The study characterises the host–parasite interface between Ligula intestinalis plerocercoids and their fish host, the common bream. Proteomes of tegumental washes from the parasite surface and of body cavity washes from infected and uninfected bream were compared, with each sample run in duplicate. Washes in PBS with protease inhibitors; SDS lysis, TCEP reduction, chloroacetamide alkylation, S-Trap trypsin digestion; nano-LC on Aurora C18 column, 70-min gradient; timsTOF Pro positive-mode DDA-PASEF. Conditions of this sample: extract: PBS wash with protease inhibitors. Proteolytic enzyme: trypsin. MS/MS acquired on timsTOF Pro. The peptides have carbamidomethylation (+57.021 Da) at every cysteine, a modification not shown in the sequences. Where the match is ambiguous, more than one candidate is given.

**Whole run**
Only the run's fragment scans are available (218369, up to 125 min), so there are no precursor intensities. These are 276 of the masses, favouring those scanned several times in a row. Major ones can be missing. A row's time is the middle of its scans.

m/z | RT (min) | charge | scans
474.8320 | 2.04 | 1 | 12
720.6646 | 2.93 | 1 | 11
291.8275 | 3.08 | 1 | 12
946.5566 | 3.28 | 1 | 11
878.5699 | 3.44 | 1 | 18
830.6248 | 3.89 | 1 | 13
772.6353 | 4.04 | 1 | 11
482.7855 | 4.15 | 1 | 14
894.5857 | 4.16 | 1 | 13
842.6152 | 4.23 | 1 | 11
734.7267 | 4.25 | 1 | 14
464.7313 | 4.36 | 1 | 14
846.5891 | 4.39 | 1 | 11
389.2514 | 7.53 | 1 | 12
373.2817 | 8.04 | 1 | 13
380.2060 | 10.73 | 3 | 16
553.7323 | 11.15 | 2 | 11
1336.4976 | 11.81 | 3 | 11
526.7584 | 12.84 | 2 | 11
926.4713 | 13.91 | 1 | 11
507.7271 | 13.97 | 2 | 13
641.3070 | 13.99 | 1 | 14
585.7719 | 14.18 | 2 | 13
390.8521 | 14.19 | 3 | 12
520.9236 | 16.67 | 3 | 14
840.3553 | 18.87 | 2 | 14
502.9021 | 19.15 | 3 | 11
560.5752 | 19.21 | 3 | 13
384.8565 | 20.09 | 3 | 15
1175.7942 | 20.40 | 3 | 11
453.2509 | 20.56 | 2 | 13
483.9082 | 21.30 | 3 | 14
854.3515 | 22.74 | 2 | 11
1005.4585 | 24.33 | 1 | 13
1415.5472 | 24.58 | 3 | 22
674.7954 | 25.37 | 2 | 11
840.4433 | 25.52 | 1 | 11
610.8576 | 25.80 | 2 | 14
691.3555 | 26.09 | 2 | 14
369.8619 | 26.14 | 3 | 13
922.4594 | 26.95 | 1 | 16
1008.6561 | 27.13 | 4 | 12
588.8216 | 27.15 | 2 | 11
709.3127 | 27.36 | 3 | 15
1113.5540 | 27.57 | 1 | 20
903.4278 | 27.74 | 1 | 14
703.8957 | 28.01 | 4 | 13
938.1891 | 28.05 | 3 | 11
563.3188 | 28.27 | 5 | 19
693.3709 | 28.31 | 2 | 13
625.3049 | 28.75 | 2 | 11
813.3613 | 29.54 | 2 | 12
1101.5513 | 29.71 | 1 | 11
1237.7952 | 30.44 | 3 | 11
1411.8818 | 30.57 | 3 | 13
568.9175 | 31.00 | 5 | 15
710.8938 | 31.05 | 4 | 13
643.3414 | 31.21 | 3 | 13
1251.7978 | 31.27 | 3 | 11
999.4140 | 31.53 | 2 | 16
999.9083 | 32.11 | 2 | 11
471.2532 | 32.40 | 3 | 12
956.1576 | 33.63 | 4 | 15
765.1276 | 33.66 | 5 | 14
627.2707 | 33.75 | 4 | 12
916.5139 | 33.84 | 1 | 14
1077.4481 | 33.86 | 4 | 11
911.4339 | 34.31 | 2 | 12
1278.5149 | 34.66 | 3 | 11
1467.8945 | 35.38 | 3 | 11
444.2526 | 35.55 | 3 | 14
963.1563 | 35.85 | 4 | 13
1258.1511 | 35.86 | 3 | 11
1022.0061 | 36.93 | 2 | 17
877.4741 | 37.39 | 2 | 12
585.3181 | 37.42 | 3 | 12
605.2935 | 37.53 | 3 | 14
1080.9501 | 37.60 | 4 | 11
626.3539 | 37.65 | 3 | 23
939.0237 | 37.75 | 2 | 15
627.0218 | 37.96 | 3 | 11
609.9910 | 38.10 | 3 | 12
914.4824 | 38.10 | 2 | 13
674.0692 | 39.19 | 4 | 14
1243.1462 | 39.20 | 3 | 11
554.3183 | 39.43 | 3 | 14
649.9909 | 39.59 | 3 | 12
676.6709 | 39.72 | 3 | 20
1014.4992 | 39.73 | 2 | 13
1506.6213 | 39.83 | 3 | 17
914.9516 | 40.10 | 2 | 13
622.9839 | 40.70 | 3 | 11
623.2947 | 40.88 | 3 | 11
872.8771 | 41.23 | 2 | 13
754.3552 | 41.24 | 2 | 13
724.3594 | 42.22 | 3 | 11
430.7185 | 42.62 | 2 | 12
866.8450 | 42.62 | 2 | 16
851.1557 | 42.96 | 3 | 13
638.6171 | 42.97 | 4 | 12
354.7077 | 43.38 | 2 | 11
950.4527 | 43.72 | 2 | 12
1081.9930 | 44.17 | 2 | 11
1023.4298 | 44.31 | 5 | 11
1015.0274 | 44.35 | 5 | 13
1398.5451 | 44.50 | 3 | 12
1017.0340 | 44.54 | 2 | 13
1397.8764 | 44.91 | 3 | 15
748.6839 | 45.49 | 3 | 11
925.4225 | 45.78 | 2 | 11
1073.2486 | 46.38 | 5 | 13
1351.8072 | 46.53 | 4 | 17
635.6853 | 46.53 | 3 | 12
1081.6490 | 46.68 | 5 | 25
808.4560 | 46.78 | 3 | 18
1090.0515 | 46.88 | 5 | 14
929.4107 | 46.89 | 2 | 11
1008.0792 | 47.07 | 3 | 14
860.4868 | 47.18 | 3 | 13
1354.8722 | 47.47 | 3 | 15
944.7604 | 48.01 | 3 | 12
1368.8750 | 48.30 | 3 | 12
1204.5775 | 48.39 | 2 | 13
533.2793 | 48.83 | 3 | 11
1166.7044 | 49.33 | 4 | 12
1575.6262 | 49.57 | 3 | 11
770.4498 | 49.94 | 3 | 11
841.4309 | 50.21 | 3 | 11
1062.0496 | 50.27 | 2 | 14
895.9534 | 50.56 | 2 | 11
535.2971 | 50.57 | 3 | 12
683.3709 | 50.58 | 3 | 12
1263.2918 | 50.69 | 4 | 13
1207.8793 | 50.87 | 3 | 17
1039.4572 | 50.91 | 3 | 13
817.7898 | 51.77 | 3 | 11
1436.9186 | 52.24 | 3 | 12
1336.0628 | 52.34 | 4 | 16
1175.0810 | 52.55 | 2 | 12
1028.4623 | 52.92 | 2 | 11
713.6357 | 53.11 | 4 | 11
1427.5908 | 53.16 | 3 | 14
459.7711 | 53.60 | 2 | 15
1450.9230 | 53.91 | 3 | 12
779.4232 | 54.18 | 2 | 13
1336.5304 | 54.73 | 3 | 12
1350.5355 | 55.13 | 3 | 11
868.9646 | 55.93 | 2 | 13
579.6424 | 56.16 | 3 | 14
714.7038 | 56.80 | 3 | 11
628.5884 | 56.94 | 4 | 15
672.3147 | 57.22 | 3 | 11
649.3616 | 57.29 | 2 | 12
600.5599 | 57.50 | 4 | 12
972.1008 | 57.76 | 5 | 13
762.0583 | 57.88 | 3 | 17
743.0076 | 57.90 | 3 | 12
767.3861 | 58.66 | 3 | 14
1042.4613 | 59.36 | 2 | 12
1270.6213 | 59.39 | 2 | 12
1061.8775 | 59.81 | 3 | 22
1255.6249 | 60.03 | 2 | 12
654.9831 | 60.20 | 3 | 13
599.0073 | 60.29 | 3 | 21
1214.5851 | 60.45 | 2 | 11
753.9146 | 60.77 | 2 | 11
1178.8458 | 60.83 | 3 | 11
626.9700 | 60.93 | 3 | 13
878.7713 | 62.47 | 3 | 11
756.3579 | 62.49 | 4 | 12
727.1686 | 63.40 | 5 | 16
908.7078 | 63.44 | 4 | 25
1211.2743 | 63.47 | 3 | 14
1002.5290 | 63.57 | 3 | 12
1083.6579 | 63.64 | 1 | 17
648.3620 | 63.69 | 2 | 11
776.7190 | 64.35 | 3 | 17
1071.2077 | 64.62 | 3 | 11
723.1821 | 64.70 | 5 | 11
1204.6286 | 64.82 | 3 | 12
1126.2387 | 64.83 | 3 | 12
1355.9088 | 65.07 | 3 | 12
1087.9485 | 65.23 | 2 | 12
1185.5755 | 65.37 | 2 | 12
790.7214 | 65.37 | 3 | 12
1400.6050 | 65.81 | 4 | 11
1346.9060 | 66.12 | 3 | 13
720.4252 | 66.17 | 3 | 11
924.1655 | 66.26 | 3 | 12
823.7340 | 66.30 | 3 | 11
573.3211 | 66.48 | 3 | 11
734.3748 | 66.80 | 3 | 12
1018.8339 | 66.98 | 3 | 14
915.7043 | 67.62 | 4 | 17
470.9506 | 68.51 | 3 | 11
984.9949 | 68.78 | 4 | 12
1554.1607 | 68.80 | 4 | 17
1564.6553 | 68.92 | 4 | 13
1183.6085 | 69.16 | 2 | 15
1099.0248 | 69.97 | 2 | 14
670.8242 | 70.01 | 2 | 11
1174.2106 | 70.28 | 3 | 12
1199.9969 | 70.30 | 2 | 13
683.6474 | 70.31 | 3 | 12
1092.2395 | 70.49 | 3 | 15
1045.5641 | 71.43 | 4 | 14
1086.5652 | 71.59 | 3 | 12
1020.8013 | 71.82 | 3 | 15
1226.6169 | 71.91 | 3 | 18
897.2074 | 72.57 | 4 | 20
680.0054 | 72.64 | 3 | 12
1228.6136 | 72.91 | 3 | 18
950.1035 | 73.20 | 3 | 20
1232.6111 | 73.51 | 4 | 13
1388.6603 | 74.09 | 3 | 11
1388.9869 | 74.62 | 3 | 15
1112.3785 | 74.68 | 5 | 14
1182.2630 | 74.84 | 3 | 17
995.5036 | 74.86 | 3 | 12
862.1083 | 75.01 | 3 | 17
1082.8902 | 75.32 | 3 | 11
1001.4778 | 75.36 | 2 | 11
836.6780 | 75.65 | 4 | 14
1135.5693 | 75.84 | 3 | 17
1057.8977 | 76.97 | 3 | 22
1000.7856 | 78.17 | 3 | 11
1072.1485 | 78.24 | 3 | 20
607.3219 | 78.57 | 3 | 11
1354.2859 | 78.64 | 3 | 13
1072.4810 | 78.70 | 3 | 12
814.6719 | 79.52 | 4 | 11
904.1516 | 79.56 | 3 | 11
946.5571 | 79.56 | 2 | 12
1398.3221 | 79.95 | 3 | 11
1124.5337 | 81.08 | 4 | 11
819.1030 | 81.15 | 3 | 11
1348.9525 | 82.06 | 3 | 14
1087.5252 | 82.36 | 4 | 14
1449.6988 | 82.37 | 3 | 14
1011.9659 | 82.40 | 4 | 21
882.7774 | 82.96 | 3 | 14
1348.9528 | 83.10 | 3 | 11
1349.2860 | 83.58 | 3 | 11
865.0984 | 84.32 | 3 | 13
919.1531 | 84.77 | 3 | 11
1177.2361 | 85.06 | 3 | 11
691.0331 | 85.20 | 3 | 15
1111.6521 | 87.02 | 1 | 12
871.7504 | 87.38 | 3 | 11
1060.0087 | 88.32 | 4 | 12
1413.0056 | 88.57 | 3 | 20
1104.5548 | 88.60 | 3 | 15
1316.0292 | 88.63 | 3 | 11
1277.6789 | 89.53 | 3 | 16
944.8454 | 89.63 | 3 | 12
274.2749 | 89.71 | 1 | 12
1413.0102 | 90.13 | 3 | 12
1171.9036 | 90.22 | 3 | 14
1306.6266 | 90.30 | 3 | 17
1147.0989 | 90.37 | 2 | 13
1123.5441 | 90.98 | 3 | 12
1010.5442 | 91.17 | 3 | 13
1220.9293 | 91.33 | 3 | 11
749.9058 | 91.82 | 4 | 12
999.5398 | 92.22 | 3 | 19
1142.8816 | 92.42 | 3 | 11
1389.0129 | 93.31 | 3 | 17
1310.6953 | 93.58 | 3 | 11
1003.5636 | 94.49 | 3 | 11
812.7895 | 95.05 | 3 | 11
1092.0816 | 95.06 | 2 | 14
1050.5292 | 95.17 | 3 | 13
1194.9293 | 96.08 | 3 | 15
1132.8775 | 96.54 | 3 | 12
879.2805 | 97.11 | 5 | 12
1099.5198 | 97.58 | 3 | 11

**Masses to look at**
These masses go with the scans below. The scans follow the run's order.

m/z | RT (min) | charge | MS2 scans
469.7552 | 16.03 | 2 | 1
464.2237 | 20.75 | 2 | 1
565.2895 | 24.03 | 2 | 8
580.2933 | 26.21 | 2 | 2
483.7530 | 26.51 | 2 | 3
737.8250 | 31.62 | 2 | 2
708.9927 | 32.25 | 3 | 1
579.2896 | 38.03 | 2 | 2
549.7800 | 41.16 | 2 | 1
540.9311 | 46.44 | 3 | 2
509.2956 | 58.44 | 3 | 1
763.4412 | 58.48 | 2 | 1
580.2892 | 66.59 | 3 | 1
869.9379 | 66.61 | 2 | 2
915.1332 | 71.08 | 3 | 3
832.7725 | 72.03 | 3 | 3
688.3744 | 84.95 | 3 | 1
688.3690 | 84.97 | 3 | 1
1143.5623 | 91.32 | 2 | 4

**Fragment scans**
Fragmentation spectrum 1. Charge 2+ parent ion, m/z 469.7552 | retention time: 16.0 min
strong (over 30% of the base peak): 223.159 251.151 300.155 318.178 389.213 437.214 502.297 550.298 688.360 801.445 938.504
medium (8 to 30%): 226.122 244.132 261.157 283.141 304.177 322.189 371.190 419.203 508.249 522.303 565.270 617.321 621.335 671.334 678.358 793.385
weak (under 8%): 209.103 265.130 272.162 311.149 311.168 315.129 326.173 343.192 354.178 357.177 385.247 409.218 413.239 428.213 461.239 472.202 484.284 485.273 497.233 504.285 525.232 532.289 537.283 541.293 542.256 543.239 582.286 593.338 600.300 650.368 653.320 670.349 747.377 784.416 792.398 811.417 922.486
Assigned peaks: a2 (223.16); y2-17 (244.13); b2 (251.15); y2 (261.16); int IAD (300.16); b3-18 (304.18); b6^2 (311.17); y3 (318.18); b3 (322.19); int DLAG (357.18); int ADLA (371.19); y4 (389.21); a4 (409.22); int IADL (413.24); b4-18 (419.20); b4 (437.21); parent-17^2 (461.24); y5-17 (485.27); y5 (502.30); a5 (522.30); b5-18 (532.29); b5 (550.30); a6 (593.34); y6-17 (600.30); y6 (617.32); b6 (621.34); y7-18 (670.35); y7-17 (671.33); b7 (678.36); y7 (688.36); y8-17 (784.42); b8 (792.40); y8 (801.45); parent (938.50)
Candidates, best first: {"HIADLAGNK": "99%"}

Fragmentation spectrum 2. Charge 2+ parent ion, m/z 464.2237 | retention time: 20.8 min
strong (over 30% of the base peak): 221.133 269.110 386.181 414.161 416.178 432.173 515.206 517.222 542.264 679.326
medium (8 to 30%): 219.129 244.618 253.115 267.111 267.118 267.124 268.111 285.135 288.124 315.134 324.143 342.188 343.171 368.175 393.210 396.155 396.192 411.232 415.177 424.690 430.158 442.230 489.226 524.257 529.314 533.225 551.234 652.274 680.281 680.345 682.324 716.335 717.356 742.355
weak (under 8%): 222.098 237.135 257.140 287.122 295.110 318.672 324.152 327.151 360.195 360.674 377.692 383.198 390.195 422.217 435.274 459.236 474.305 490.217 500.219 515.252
Assigned peaks: b3-18 (368.18); b3 (386.18); y3-18 (393.21); int MYT (396.16); y3 (411.23); int HMY (432.17); a4 (489.23); b4 (517.22); y4-18 (524.26); y4 (542.26); y5 (679.33); b5 (680.28)
Candidates, best first: {"TFHMYTK": "90%"}

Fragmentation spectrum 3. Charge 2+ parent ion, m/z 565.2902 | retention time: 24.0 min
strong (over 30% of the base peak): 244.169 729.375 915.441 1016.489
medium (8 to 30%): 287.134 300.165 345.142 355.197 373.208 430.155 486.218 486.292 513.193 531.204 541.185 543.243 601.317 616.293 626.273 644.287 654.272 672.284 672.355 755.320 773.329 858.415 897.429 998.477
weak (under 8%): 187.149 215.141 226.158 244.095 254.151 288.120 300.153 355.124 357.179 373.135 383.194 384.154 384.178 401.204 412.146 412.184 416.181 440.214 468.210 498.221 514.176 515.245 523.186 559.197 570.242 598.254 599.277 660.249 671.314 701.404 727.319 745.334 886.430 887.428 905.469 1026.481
Assigned peaks: b2 (215.14); y2 (244.17); b3-18 (254.15); int TGE (288.12); int ADL (300.15); int TGEG (345.14); y3-18 (355.20); int GADL (357.18); int EGAD (373.14); y3 (373.21); b4-18 (383.19); b4 (401.20); b5-18 (440.21); y4 (486.29); y5 (601.32); a7 (616.29); b7-18 (626.27); b7 (644.29); y6 (672.36); y7 (729.38); y8 (858.42); y9-18 (897.43); y9 (915.44); y10-18 (998.48); y10 (1016.49)
Candidates, best first: {"ITGEGADLEPK": "99%"}

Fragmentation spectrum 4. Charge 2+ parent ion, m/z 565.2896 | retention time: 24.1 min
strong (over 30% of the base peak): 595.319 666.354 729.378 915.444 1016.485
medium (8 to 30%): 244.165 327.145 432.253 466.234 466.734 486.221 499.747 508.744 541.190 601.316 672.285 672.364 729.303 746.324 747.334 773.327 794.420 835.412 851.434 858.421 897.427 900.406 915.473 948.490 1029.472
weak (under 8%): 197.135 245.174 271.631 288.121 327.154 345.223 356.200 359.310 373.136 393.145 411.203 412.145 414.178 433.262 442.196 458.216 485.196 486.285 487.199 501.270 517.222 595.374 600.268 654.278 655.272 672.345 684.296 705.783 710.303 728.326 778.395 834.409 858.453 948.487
Same precursor as scan 3 and at about the same time. The peaks in common include scan 3's y2, y4, y5, y6, y7, y8, y9 and y10.
Assigned peaks: y2 (244.17); int TGE (288.12); int EGAD (373.14); b5 (458.22); y4 (486.29); y10-18^2 (499.75); y10^2 (508.74); y5 (601.32); y6 (672.36); y7 (729.38); y8 (858.42); y9-18 (897.43); y9 (915.44); y10 (1016.49)
Candidates, best first: {"ITGEGADLEPK": "99%"}
Probable co-eluting peptide: DKDQTTGPGQAYSLGR/3 at m/z 565.28, with y3 (345.22); y4 (432.25); y5 (595.32); y6 (666.35); y8 (851.43); b9 (900.41); y9 (948.49)

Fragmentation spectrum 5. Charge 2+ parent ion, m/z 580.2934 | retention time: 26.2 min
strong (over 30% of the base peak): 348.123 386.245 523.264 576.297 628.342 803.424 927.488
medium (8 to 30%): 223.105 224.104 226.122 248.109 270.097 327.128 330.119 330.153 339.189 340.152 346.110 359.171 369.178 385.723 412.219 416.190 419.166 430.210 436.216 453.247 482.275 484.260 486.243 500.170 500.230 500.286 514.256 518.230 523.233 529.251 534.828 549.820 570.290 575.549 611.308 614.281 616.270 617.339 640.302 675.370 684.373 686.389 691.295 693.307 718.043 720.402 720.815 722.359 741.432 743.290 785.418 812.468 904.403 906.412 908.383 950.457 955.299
Assigned peaks: b3-18 (330.12); b3 (348.12); y4 (386.25); b4 (419.17); int LQNP (453.25); y5 (500.29); y6-17 (611.31); y6 (628.34); y7 (741.43); y8 (812.47)
Candidates, best first: {"[Formyl]-TM[Oxidation]AALQNPAAK": "85%"}

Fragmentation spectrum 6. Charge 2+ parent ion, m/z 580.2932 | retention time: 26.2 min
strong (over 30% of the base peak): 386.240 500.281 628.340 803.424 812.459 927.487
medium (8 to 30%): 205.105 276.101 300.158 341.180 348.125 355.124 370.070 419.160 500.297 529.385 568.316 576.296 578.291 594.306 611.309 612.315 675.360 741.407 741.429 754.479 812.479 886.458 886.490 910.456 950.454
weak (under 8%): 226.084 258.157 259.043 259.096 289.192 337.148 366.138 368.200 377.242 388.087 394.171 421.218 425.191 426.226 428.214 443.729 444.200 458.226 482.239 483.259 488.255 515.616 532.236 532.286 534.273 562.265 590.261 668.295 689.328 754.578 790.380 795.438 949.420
Same precursor as scan 5 and at about the same time. The peaks in common include scan 5's b3, b4, y4, y5, y6, y7 and y8.
Assigned peaks: y3 (289.19); b3 (348.13); y4 (386.24); b4 (419.16); y5-17 (483.26); y5 (500.28); b5 (532.24); y6-17 (611.31); y6 (628.34); y7 (741.43); y8-17 (795.44); y8 (812.46)
Candidates, best first: {"[Formyl]-TM[Oxidation]AALQNPAAK": "90%"}

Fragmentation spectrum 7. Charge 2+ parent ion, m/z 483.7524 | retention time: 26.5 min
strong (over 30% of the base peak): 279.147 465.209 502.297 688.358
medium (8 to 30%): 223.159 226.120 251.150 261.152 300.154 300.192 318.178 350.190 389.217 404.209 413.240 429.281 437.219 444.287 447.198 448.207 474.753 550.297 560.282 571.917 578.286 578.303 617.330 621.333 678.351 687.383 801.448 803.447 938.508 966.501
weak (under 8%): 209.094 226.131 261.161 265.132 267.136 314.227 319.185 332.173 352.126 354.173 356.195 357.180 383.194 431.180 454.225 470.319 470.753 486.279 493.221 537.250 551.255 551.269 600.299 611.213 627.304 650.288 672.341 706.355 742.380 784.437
Against scan 1, the neutral mass is about 27.99 Da heavier. The peaks in common include that scan's y2, y3, y4, y5, y6, y7 and y8. Moved by the same mass: that scan's b2 to 279.15, b4 to 465.21, b5 to 578.29, b7 to 706.36.
Assigned peaks: a2 (251.15); y2 (261.15); b2 (279.15); int IAD (300.15); y3 (318.18); b3-18 (332.17); int LAGN (356.20); int DLAG (357.18); y4 (389.22); int IADL (413.24); b4-18 (447.20); b4 (465.21); parent-18^2 (474.75); y5 (502.30); a5 (550.30); b5-18 (560.28); b5 (578.29); y6-17 (600.30); y6 (617.33); y7 (688.36); b7 (706.36); y8 (801.45); parent (966.50)
Candidates, best first: {"[Formyl]-HIADLAGNK": "90%"}

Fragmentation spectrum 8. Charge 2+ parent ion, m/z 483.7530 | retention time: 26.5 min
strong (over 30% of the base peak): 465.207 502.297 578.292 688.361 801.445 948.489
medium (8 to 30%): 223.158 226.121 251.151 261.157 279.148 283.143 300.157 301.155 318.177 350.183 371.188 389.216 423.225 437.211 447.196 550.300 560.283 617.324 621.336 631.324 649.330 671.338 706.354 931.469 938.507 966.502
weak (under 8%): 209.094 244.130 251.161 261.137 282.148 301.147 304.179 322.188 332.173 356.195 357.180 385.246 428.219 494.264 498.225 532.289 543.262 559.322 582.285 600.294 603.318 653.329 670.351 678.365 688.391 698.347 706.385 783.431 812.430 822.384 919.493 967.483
Same precursor as scan 7 and at about the same time. The peaks in common include scan 7's b7, y2, y3, y4, y5, y6, y7 and y8.
Assigned peaks: y2-17 (244.13); a2 (251.15); b2-18 (261.14); y2 (261.16); b2 (279.15); y6-18^2 (300.16); y3-17 (301.15); y3 (318.18); a3 (322.19); b3-18 (332.17); b3 (350.18); int LAGN (356.20); int DLAG (357.18); y4 (389.22); a4 (437.21); b4-18 (447.20); b4 (465.21); y5 (502.30); a5 (550.30); b5-18 (560.28); b5 (578.29); y6-17 (600.29); y6 (617.32); a6 (621.34); b6-18 (631.32); b6 (649.33); y7-18 (670.35); y7-17 (671.34); y7 (688.36); b7 (706.35); y8-18 (783.43); y8 (801.45); parent (966.50)
Candidates, best first: {"[Formyl]-HIADLAGNK": "90%"}

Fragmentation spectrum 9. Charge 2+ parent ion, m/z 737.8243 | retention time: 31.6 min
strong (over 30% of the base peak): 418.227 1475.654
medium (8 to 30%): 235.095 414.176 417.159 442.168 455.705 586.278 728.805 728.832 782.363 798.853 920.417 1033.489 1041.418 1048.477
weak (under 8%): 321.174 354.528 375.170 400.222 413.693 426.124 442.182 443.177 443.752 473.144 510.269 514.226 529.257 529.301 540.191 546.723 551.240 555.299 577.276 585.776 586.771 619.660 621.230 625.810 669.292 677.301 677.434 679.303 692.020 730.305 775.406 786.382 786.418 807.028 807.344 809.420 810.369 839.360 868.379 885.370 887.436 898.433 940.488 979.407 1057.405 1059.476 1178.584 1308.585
Assigned peaks: y3 (321.17); y4-18 (400.22); a3 (414.18); y4 (418.23); b3 (442.17); y11^2 (585.78); b5 (669.29); y7 (677.30); parent-18^2 (728.83); b7 (885.37); y10 (1033.49); b9 (1057.41)
Candidates, best first: {"[Formyl]-EFHLNESGDPSSK": "80%"}

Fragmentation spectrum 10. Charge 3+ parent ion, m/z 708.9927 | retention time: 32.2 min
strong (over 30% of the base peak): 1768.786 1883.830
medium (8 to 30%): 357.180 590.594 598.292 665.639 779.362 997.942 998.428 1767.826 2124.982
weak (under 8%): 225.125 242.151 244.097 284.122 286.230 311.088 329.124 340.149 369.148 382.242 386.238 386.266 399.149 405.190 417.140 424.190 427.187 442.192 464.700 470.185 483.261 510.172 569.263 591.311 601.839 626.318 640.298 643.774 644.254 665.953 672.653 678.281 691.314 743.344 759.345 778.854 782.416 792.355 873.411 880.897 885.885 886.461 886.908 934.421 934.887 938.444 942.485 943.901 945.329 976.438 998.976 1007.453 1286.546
Assigned peaks: none
Candidates, best first: no peptide assigned

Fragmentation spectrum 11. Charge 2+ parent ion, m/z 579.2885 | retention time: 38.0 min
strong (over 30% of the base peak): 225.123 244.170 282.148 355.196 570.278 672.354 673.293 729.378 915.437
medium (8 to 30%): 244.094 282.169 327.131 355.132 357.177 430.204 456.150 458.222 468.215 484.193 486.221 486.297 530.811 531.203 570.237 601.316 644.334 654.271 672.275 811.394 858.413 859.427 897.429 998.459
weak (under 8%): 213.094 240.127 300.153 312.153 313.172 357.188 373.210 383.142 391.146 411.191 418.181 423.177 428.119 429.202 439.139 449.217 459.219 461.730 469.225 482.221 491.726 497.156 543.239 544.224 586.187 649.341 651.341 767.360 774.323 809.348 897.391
Relative to scan 3, the neutral mass is about 28.00 Da heavier. The peaks in common include that scan's y2, y3, y4, y5, y6, y7, y8 and y9. Shifted by that mass: that scan's b4 to 429.20, b7 to 672.28.
Assigned peaks: b2-18 (225.12); int GEG (244.09); y2 (244.17); b3-18 (282.15); b3 (300.15); y3-18 (355.20); int GADL (357.18); y3 (373.21); b4-18 (411.19); b4 (429.20); y9-18^2 (449.22); y9^2 (458.22); b5-18 (468.22); b5 (486.22); y4 (486.30); parent-18^2 (570.28); y5 (601.32); b7-18 (654.27); b7 (672.28); y6 (672.35); y7 (729.38); b8-18 (767.36); y8 (858.41); y9-18 (897.43); y9 (915.44); y10-18 (998.46)
Candidates, best first: {"[Formyl]-ITGEGADLEPK": "90%"}

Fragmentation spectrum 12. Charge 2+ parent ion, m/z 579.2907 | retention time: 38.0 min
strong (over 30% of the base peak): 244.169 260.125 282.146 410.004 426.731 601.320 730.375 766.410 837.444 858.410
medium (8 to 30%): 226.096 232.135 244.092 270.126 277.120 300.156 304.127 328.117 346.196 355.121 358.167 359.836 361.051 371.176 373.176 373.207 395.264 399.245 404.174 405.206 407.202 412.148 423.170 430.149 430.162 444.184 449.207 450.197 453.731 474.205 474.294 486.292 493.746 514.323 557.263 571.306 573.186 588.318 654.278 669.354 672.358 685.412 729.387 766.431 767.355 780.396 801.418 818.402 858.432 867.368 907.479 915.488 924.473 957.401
Same precursor as scan 11 and at about the same time. The peaks in common include scan 11's b3, y2, y3, y4, y5, y6, y7 and y8.
Assigned peaks: int GEG (244.09); y2 (244.17); b3-18 (282.15); b3 (300.16); y3 (373.21); y4 (486.29); b6 (557.26); y5 (601.32); b7-18 (654.28); y6 (672.36); y7 (729.39); b8-18 (767.36); y8 (858.41)
Candidates, best first: {"[Formyl]-ITGEGADLEPK": "90%"}

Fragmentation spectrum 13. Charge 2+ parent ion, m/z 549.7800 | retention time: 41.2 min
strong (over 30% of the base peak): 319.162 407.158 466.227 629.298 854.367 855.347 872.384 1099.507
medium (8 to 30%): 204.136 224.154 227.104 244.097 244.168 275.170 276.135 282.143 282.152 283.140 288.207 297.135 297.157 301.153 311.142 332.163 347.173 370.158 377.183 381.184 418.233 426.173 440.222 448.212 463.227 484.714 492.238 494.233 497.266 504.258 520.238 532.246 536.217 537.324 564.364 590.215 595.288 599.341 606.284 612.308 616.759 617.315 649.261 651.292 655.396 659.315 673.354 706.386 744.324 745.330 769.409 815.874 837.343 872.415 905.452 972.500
Assigned peaks: y2 (204.14); y3-18 (301.15); y3 (319.16); int QDY (407.16); y5 (629.30); y6 (744.32); y7-18 (854.37); y7 (872.38)
Candidates, best first: {"LLQDYFN[Deamidated]GK": "98%"}

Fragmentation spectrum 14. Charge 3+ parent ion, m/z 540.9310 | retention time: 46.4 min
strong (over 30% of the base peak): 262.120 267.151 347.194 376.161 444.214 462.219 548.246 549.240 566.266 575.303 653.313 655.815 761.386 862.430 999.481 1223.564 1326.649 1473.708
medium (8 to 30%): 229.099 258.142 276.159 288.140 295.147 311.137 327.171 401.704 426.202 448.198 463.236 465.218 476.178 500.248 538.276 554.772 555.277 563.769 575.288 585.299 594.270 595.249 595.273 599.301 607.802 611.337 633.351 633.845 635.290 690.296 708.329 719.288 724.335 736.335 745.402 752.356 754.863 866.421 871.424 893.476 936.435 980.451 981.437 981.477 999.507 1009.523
Assigned peaks: none
Candidates, best first: no reliable match

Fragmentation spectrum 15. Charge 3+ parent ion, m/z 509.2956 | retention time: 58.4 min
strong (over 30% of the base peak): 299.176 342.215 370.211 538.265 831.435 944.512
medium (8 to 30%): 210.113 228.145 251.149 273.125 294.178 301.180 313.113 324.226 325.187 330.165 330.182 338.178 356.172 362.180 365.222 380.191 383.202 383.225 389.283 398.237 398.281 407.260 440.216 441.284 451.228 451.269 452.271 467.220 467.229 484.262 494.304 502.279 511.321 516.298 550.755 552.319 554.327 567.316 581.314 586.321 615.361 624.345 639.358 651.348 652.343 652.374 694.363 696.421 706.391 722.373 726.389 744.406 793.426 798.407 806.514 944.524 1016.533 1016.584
Assigned peaks: y2 (294.18); int LSE (330.17); int HAF (356.17); int ELH-18 (362.18); y3 (365.22); int ELH (380.19); int ELHA (451.23); int SELH (467.23); y4 (502.28); b6 (511.32); y5 (615.36); y6-18 (726.39); y6 (744.41); y7 (831.44); y8 (944.52)
Candidates, best first: {"LVGGLAALSELHAFK": "99%"}

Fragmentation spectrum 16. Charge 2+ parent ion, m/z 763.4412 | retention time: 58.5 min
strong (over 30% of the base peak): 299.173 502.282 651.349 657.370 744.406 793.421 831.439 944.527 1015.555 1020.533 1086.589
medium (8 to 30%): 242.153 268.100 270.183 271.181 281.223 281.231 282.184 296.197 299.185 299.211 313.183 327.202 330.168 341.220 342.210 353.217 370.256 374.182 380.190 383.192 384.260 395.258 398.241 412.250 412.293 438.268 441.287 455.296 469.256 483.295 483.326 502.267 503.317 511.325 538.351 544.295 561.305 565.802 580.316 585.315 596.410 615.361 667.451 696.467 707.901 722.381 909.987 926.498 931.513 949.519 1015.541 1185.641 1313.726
Same neutral mass as scan 15, in a different charge state and at about the same time. Recurring here: that scan's b6, y4, y5, y6, y7 and y8.
Assigned peaks: b3 (270.18); int GGLA (299.17); a4 (299.21); b4 (327.20); int LSE (330.17); int LHAF (469.26); y4 (502.28); b6 (511.33); y5 (615.36); y13^2 (657.37); y6 (744.41); y7 (831.44); y8-18 (926.50); y8 (944.53); y9 (1015.56); y10 (1086.59); y13 (1313.73)
Candidates, best first: {"LVGGLAALSELHAFK": "99%"}

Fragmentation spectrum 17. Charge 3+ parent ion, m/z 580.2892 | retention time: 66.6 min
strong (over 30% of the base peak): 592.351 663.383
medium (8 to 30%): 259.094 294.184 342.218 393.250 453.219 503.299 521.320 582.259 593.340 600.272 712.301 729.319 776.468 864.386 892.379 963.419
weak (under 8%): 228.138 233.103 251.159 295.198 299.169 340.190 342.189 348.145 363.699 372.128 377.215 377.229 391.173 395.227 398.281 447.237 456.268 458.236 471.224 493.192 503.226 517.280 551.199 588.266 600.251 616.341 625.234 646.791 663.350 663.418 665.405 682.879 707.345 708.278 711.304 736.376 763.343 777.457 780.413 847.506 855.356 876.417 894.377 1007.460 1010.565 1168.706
Assigned peaks: int EE (259.09); y2 (294.18); b3 (340.19); y3 (393.25); b4-18 (453.22); b4 (471.22); int EEYA (493.19); y4-18 (503.30); b5-18 (582.26); y5 (592.35); b5 (600.27); y6 (663.38); b6-18 (711.30); b6 (729.32); y7 (776.47); y8 (847.51); a7 (864.39); b7 (892.38); b8 (963.42); y9 (1010.57)
Candidates, best first: {"EPLMEEYAIAAQVFK": "99%"}

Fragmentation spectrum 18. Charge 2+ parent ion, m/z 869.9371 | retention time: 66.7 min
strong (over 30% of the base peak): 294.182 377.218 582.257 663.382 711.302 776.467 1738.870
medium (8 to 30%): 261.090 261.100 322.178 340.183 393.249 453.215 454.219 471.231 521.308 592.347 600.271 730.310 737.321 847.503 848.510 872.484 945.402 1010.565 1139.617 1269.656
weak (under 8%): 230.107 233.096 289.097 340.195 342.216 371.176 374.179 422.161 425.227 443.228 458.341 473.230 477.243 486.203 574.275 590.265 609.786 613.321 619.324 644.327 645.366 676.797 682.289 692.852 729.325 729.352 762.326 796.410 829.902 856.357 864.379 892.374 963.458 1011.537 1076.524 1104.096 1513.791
Same neutral mass as scan 17, at another charge and at about the same time. Shared peaks include scan 17's b7, y2, y3, y5, y6, y7, y8 and y9.
Assigned peaks: int ME-28 (233.10); int ME (261.09); y2 (294.18); b3-18 (322.18); b3 (340.18); y3 (393.25); b4-18 (453.22); b4 (471.23); y4 (521.31); b5-18 (582.26); y5 (592.35); b5 (600.27); y6 (663.38); b6-18 (711.30); y7 (776.47); y14-18^2 (796.41); y8 (847.50); a7 (864.38); b7 (892.37); b8-18 (945.40); y9 (1010.57); y10 (1139.62); parent (1738.87)
Candidates, best first: {"EPLMEEYAIAAQVFK": "99%"}

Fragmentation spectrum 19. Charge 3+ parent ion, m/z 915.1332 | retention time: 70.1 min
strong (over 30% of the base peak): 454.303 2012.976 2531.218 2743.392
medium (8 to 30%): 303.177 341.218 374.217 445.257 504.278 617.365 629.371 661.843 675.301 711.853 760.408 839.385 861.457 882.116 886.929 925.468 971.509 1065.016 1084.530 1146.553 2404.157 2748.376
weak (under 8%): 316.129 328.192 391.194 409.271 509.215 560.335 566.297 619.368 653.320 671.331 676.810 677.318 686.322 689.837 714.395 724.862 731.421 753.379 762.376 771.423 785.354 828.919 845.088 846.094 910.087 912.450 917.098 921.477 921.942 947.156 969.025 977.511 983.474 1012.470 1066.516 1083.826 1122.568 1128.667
Assigned peaks: y3 (303.18); b4 (341.22); y4 (374.22); int LYN (391.19); y5 (445.26); b5 (454.30); b6 (617.37); y7 (629.37); b14^2 (711.85); b7-17 (714.40); b7 (731.42); y8 (760.41); y9 (861.46); y26^3 (882.12); b10-17 (983.47); b21-18^2 (1084.53); y20 (2012.98); y25 (2531.22); parent (2743.39)
Candidates, best first: {"VLAGLYNPGDGHIDPYSLTMALAAGAR": "90%"}

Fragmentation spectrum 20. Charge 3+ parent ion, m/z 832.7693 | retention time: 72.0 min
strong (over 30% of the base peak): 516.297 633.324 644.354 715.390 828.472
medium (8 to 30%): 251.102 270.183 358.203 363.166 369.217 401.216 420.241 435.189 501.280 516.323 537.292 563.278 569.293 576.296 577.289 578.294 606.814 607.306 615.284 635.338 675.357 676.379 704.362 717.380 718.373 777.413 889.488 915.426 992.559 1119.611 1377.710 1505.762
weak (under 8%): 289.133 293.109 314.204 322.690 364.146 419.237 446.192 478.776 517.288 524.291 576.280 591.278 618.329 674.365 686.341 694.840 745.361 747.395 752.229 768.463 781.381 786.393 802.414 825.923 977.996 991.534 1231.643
Assigned peaks: b3 (270.18); y2-17 (289.13); y6^2 (358.20); int TGFG (363.17); y3 (419.24); int AYEA (435.19); y4 (516.30); b6 (633.32); y5 (644.35); b7-18 (686.34); b7 (704.36); y6 (715.39); y7 (828.47); y8 (991.53); y10 (1119.61); b14 (1377.71); b16 (1505.76)
Candidates, best first: {"LGVAYEAPTVATGFGAYLAQPLMR": "90%"}

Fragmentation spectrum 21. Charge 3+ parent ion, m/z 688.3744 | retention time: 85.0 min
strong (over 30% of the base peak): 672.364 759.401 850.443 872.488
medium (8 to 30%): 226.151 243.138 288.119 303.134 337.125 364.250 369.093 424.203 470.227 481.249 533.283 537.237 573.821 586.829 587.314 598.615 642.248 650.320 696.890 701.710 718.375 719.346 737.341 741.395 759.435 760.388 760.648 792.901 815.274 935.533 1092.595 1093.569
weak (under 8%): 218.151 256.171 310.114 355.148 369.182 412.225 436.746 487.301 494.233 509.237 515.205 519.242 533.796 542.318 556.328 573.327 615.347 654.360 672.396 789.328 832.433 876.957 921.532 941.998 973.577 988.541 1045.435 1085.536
Assigned peaks: int GET (288.12); b3 (310.11); b7^2 (369.18); y8^2 (436.75); b5 (537.24); b11-18^2 (587.31); y5 (615.35); b6 (650.32); y6-18 (654.36); y6 (672.36); b7-18 (719.35); y7-18 (741.40); y7 (759.40); b8-18 (832.43); b8 (850.44); y8 (872.49)
Candidates, best first: {"DGHNLISLLEVLSGETLPR": "99%"}

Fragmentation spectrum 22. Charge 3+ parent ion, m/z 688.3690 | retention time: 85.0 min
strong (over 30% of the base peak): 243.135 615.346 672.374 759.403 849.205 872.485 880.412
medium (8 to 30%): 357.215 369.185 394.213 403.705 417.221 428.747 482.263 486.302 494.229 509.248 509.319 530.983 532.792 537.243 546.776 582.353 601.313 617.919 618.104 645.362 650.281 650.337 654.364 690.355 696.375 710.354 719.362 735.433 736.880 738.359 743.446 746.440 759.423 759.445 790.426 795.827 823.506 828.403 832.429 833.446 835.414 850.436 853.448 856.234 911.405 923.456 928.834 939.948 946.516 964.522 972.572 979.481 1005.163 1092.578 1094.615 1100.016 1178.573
Same precursor as scan 21 and at about the same time. Recurring here: that scan's b5, b7^2, b8, y5, y6, y7 and y8.
Assigned peaks: int VLSG (357.22); b7^2 (369.19); b9^2 (482.26); y4 (486.30); a5 (509.25); b5 (537.24); y5 (615.35); b6 (650.34); y6-18 (654.36); y6 (672.37); b13^2 (696.38); y7 (759.40); b8-18 (832.43); b8 (850.44); y8 (872.49); b9-17 (946.52); b10 (1092.58)
Candidates, best first: {"DGHNLISLLEVLSGETLPR": "99%"}

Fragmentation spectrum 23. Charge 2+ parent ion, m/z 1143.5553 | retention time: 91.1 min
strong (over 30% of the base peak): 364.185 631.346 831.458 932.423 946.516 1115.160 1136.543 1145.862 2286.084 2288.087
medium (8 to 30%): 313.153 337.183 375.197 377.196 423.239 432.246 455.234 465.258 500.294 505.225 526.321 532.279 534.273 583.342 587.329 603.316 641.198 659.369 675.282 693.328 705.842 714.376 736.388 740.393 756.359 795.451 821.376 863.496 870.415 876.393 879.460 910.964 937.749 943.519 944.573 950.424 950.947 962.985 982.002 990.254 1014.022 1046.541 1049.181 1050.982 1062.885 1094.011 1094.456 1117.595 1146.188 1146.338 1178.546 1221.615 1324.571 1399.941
Assigned peaks: b3 (364.19); y3 (375.20); b5-18 (532.28); y5 (603.32); b6-18 (631.35); b7 (736.39); b8-18 (831.46); y8-18 (932.42); y8 (950.42); y10 (1094.46); y12 (1324.57)
Candidates, best first: {"SIYVSVSLLTESGSEMVEAER": "65%"}

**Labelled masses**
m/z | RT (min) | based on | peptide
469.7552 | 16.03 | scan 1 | HIADLAGNK
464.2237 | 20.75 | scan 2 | TFHMYTK
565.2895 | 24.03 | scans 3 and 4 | ITGEGADLEPK
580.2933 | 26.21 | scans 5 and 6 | [Formyl]-TM[Oxidation]AALQNPAAK
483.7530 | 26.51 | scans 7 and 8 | [Formyl]-HIADLAGNK
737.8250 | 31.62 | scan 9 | [Formyl]-EFHLNESGDPSSK (uncertain)
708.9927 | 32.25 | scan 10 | unknown
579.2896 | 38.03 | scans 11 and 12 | [Formyl]-ITGEGADLEPK
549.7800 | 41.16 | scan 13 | LLQDYFN[Deamidated]GK
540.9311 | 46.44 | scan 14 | unknown
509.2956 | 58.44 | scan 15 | LVGGLAALSELHAFK
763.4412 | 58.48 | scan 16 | LVGGLAALSELHAFK
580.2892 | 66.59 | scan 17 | EPLMEEYAIAAQVFK
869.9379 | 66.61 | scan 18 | EPLMEEYAIAAQVFK
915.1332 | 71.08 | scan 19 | VLAGLYNPGDGHIDPYSLTMALAAGAR
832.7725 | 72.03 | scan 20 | LGVAYEAPTVATGFGAYLAQPLMR
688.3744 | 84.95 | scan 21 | DGHNLISLLEVLSGETLPR
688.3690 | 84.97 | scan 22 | DGHNLISLLEVLSGETLPR
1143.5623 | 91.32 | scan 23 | SIYVSVSLLTESGSEMVEAER (uncertain)